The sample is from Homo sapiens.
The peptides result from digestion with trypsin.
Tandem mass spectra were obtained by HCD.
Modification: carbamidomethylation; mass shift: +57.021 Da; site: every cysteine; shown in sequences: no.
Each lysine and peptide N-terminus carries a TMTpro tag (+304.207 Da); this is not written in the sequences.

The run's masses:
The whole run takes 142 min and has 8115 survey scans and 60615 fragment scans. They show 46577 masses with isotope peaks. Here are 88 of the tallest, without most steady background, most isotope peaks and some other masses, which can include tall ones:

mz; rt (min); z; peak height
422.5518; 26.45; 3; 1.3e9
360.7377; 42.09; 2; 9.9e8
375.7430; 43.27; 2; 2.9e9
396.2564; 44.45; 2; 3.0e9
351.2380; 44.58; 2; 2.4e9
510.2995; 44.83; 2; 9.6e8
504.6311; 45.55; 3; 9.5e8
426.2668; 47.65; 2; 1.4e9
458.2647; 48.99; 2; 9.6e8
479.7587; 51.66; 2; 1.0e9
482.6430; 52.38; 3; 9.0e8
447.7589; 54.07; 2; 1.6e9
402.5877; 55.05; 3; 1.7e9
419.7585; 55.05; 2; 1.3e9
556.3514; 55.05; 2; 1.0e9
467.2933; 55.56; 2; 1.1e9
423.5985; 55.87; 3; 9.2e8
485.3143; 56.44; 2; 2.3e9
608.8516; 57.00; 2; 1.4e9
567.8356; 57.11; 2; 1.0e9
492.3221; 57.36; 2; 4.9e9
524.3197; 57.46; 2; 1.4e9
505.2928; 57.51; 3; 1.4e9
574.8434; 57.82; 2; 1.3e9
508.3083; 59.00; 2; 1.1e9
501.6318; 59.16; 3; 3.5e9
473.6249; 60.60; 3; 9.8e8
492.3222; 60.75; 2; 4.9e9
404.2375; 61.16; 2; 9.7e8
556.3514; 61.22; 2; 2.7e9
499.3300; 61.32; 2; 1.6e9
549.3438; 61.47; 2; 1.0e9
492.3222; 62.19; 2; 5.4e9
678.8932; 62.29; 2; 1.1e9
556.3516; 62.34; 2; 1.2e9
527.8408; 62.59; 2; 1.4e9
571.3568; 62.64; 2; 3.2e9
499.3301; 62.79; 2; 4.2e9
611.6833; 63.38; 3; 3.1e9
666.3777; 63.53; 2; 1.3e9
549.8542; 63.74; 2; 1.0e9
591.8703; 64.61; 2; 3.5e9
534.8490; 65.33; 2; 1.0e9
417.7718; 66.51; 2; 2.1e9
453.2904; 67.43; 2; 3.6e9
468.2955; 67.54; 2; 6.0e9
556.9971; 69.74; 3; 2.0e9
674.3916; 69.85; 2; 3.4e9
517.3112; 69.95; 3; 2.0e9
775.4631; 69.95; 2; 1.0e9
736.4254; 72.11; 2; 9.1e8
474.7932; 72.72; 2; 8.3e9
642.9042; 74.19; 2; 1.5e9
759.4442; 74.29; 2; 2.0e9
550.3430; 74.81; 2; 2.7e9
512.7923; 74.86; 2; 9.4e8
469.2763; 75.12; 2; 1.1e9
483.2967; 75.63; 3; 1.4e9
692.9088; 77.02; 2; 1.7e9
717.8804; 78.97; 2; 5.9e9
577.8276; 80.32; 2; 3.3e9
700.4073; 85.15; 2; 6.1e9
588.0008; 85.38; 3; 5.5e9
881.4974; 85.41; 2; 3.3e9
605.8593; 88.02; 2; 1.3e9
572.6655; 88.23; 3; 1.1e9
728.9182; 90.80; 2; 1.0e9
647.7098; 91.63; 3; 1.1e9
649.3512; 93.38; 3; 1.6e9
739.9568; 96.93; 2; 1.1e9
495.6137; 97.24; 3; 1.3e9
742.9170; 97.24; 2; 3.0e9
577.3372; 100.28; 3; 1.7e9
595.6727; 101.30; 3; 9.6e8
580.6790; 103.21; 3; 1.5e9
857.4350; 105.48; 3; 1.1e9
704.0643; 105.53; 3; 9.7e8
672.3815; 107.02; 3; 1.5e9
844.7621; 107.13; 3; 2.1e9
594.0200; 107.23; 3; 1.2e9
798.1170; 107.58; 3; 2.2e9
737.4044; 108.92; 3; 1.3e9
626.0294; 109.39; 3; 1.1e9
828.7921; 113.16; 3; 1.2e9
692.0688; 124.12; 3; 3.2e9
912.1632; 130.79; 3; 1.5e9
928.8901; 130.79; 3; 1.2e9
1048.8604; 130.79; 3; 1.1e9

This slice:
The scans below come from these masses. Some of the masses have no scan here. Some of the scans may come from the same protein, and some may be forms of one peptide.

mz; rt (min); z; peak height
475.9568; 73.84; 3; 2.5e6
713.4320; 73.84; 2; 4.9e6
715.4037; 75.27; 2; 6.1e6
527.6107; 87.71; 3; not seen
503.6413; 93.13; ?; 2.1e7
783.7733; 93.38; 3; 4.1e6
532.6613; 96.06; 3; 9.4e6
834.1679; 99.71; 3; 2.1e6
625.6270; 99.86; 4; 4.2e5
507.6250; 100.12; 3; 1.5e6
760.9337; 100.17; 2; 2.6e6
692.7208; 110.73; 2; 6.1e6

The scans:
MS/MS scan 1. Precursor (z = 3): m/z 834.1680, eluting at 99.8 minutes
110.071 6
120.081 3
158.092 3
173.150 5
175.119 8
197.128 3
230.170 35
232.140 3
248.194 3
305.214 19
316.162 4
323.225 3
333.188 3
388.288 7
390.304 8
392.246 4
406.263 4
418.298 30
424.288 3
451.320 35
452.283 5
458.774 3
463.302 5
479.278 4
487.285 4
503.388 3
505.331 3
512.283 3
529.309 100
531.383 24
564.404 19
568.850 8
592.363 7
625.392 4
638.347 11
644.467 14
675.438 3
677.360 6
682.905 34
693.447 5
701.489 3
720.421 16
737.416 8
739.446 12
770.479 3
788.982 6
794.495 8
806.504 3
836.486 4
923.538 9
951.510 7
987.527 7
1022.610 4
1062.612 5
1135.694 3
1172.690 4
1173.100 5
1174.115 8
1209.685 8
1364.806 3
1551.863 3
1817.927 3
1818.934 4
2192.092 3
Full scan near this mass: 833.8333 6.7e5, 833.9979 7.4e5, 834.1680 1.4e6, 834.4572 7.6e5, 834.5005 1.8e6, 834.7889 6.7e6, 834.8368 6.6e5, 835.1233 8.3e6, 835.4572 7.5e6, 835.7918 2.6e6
Annotation:
451.320 → y1
682.905 → b7²⁺
305.214 → intact tag
564.404 → y2
739.446 → b8²⁺
923.538 → y5
794.495 → y4
568.850 → b5²⁺
788.982 → b9²⁺
693.447 → y3
463.302 → b3²⁺
1022.610 → y6
625.392 → b6²⁺
406.263 → b1
1135.694 → y7
675.438 → y3-H2O
1364.806 → b7
Sequences that fit:
1. TKSPNLDLVETEIK via the M+1 peak - 99%

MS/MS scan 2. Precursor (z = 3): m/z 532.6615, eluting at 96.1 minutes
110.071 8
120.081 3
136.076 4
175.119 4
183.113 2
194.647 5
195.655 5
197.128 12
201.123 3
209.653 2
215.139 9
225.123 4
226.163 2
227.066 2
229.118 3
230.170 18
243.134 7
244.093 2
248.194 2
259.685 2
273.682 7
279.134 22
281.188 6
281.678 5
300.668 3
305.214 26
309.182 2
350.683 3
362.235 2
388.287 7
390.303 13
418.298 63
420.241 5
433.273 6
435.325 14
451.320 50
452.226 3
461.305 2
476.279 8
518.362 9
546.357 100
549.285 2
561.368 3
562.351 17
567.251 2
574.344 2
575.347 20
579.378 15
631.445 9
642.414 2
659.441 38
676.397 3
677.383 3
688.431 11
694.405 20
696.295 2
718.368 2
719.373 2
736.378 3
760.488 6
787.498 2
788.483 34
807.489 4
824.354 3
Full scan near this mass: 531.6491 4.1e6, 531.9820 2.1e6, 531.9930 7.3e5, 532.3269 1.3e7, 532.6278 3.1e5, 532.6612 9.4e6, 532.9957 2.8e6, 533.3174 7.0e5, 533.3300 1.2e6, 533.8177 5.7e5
Annotation: none made
Sequences that fit: no peptide assigned

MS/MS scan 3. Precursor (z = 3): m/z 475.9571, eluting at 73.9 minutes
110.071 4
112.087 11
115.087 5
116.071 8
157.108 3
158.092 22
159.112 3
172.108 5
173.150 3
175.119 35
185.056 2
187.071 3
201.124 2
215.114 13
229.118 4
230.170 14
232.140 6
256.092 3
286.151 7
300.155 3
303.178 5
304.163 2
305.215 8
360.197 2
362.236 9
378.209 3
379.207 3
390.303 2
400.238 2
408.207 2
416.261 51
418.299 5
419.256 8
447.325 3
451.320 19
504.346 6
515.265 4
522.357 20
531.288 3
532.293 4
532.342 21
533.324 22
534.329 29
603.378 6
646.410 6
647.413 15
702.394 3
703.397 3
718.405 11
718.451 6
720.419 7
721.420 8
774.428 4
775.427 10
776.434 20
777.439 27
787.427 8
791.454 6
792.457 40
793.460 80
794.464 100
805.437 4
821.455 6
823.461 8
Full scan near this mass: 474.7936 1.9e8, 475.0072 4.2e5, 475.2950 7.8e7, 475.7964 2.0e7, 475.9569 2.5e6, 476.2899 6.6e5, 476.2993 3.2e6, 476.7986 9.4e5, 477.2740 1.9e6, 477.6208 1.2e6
Annotation:
777.439 → a6
532.342 → b3
522.357 → y2
451.320 → y1
718.405 → b5
362.236 → b1
419.256 → b2
787.427 → b6-H2O
305.215 → intact tag
603.378 → b4
504.346 → a3
805.437 → b6
Sequences that fit:
1. GGIADSVAK - 90%

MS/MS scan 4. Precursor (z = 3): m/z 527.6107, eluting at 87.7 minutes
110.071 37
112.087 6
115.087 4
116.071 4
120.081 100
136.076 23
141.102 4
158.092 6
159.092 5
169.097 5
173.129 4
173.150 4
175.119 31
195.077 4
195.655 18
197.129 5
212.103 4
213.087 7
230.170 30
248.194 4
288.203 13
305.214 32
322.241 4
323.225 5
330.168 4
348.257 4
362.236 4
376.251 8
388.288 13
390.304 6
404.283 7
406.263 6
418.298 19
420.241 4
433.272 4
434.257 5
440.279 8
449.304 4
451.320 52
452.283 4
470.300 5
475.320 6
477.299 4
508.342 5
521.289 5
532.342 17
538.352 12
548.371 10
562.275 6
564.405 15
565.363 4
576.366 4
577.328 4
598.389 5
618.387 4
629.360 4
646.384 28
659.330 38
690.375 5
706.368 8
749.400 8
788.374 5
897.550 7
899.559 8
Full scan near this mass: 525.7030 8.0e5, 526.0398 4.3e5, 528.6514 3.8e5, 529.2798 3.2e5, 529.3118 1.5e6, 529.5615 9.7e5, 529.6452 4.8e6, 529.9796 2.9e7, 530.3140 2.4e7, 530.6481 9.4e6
Annotation:
120.081 → F immonium
659.330 → y5
305.214 → intact tag
175.119 → y1
646.384 → b3
418.298 → b1
532.342 → b2
288.203 → y2
112.087 → R-NH3 immonium
562.275 → y4
390.304 → a1
158.092 → y1-NH3
788.374 → y6
618.387 → a3
629.360 → b3-NH3
330.168 → y5²⁺
Sequences that fit:
1. INNFEPNCLR - 99%

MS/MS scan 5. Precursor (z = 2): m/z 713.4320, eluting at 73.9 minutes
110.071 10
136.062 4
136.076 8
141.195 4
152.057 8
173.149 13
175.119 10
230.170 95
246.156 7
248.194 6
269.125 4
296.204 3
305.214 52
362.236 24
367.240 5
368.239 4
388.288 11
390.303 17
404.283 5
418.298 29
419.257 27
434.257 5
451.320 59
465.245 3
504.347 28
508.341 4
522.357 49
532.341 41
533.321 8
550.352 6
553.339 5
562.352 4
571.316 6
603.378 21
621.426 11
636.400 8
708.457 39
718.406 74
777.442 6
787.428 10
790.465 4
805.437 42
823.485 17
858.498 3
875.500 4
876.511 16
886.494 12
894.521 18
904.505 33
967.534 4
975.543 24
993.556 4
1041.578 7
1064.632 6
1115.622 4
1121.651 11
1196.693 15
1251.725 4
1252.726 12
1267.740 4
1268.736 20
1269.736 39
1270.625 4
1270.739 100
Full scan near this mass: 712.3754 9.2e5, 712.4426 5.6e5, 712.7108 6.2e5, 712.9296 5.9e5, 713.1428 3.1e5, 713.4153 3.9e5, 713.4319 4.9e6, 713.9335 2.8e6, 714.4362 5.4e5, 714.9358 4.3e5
The same neutral mass as scan 3, in a different charge state and at about the same time. The peaks in common include that scan's b1, b2, b3, b4, b5, b6, y1 and y2.
Annotation:
718.406 → b5
451.320 → y1
305.214 → intact tag
522.357 → y2
805.437 → b6
532.341 → b3
708.457 → y4
904.505 → b7
504.347 → a3
419.257 → b2
362.236 → b1
975.543 → b8
603.378 → b4
894.521 → y6
823.485 → y5
876.511 → y6-H2O
886.494 → b7-H2O
621.426 → y3
787.428 → b6-H2O
777.442 → a6
1064.632 → y8
Sequences that fit:
1. GGIADSVAK - 99%

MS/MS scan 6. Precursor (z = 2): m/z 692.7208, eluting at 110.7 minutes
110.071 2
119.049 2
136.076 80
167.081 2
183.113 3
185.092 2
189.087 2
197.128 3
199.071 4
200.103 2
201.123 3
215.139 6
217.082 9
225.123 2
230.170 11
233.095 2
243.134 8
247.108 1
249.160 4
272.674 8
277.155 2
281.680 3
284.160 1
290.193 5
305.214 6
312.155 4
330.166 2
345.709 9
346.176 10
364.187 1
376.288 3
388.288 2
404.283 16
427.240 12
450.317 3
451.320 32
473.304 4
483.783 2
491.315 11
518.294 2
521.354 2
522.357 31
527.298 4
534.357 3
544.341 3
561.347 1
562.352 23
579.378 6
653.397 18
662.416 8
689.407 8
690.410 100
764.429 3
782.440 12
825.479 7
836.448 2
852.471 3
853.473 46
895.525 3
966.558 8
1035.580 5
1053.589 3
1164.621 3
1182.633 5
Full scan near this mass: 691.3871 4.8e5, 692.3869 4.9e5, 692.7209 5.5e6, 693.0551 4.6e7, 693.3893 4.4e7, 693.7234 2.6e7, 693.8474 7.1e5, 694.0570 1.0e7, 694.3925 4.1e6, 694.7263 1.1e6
Annotation: none made
Sequences that fit: unassigned

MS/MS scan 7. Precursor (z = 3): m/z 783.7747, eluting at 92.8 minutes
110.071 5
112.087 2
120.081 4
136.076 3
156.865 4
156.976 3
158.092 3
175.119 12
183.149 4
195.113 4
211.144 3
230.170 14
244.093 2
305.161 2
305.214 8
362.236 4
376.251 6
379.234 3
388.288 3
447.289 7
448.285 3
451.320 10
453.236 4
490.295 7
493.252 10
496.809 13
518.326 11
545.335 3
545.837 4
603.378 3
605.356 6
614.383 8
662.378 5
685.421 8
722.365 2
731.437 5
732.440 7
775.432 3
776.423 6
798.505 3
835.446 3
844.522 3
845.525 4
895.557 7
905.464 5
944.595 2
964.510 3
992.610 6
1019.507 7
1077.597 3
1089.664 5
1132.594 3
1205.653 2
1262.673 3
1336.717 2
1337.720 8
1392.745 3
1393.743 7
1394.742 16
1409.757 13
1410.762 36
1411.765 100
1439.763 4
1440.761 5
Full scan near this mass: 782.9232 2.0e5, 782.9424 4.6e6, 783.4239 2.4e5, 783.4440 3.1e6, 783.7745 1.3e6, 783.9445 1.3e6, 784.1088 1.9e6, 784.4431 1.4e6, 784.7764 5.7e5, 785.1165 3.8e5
Annotation:
496.809 → y6²⁺
518.326 → b3
451.320 → y1
685.421 → y3
614.383 → y2
305.214 → intact tag
895.557 → y5
447.289 → b2
1019.507 → b8
776.423 → b6
376.251 → b1
605.356 → b4
992.610 → y6
1089.664 → y7
905.464 → b7
662.378 → b5
545.837 → y7²⁺ isotope
545.335 → y7²⁺
448.285 → y5²⁺
136.076 → Y immonium
798.505 → y4
1132.594 → b9
379.234 → int PPLA
Sequences that fit:
1. AAASGNENIQPPPLAYK - 99%

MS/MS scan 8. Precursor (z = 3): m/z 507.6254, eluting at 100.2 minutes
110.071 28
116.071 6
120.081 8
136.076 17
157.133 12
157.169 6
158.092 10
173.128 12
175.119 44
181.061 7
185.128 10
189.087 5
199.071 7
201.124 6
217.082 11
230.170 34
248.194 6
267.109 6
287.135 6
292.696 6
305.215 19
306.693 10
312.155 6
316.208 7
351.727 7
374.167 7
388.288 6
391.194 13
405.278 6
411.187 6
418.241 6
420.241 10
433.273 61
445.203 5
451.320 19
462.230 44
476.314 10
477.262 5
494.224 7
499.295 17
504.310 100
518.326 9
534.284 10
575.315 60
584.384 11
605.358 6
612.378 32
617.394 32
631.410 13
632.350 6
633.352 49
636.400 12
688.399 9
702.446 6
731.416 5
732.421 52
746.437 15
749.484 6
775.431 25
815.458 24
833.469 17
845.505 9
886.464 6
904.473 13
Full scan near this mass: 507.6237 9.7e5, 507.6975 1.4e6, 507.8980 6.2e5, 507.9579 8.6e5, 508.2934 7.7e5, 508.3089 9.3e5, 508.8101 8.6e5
Annotation:
504.310 → b2
433.273 → b1
575.315 → y5
175.119 → y1
462.230 → y4
617.394 → b3
775.431 → y7
815.458 → b5-H2O
305.215 → intact tag
833.469 → b5
746.437 → b4
391.194 → y3
904.473 → y8
157.133 → int AL-CO
173.128 → int SI-CO
217.082 → int ES
158.092 → y1-NH3
185.128 → int AL
476.314 → a2
688.399 → y6
199.071 → int ES-H2O
374.167 → y3-NH3
287.135 → y2-NH3
201.124 → int SI
405.278 → a1
886.464 → y8-H2O
445.203 → y4-NH3
189.087 → int ES-CO
Sequences that fit:
1. QALESILASER - 99%

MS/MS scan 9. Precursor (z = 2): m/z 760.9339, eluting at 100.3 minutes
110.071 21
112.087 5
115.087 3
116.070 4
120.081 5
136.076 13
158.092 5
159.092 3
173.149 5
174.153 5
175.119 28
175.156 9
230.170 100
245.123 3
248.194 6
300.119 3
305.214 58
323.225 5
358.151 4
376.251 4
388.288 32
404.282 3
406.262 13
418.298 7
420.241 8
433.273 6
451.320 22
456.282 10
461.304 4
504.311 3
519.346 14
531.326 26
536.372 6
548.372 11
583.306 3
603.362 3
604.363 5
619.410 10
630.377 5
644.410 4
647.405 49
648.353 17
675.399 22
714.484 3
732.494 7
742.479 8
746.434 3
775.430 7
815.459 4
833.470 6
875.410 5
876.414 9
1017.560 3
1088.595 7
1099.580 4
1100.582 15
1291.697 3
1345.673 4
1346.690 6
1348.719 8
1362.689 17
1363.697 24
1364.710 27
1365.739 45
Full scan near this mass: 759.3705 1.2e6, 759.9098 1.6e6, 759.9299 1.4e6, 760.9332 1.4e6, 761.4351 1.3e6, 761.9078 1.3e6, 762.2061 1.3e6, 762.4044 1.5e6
The same neutral mass as scan 8, at another charge and at about the same time. Shared peaks include scan 8's b1, b2, b4, b5, y1 and y7.
Annotation:
305.214 → intact tag
175.119 → y1
775.430 → y7
1088.595 → y10
433.273 → b1
833.470 → b5
112.087 → R-NH3 immonium
158.092 → y1-NH3
815.459 → b5-H2O
504.311 → b2
1017.560 → y9
746.434 → b4
Sequences that fit:
1. QALESILASER - 90%

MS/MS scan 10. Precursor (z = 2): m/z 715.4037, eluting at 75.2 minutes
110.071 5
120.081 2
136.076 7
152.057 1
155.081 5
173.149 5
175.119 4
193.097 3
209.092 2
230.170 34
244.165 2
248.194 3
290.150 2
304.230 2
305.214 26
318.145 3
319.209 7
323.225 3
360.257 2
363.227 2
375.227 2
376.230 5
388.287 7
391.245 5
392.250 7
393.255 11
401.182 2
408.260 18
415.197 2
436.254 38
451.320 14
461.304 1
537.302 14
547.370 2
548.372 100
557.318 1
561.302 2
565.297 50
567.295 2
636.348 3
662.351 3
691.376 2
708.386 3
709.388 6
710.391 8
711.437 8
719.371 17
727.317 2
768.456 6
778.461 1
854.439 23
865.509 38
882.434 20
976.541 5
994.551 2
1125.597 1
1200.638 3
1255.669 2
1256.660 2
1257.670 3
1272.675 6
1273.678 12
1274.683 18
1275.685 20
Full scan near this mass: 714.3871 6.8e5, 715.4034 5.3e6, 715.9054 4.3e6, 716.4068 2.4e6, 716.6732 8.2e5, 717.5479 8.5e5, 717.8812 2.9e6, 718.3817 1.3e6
Annotation:
548.372 → y2
565.297 → b2
865.509 → y5
436.254 → b1
305.214 → intact tag
854.439 → a5
882.434 → b5
408.260 → a1
719.371 → b4
537.302 → a2
451.320 → y1
711.437 → y3
136.076 → Y immonium
768.456 → y4
155.081 → int PG
976.541 → y6-H2O
662.351 → b3
318.145 → int PGY
691.376 → a4
994.551 → y6
415.197 → int PGYP
Sequences that fit:
1. MEPGYPK - 99%

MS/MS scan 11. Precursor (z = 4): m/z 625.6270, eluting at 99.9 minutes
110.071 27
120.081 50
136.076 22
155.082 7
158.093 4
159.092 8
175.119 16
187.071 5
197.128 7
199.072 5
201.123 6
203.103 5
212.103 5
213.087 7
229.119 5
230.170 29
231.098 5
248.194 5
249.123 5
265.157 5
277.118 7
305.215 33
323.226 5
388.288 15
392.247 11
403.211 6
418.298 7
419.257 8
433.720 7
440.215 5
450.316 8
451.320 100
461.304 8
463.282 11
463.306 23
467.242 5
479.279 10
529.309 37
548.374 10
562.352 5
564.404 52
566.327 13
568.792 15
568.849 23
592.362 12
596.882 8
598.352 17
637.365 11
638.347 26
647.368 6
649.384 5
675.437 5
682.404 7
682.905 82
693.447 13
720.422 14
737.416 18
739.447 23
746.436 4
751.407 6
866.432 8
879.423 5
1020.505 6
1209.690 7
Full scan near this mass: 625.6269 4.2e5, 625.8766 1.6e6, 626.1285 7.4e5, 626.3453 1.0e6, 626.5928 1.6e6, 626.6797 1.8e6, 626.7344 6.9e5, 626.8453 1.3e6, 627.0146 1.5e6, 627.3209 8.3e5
Annotation:
451.320 → y1
682.905 → b7²⁺
564.404 → y2
305.215 → intact tag
568.849 → b5²⁺
739.447 → b8²⁺
463.306 → b3²⁺
693.447 → y3
682.404 → y9²⁺
675.437 → y3-H2O
440.215 → int PNLD
Sequences that fit:
1. TKSPNLDLVETEIK - 99%

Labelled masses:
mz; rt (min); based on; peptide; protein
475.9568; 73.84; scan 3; GGIADSVAK; RAB3GAP2
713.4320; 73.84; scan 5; GGIADSVAK; RAB3GAP2
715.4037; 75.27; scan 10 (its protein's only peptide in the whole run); MEPGYPK; MMP15 (or a close relative) (rests on one peptide)
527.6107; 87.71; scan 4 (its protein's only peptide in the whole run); INNFEPNCLR; PPFIBP1 (rests on one peptide)
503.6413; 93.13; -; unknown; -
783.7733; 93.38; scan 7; AAASGNENIQPPPLAYK; RAB3GAP2
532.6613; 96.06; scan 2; unknown; -
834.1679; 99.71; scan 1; TKSPNLDLVETEIK via the M+1 peak; RAB3GAP2
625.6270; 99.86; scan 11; TKSPNLDLVETEIK; RAB3GAP2
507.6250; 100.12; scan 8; QALESILASER; RAB3GAP2
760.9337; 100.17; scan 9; QALESILASER; RAB3GAP2
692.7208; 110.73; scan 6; unknown; -

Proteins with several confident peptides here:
- Scans 1, 3, 5, 7, 8, 9 and 11: 4 peptides of Rab3 GTPase-activating protein non-catalytic subunit (RAB3GAP2, Q9H2M9). These scans cover residues 238-254, 566-579, 593-603 and 936-944 of its 1393 residues.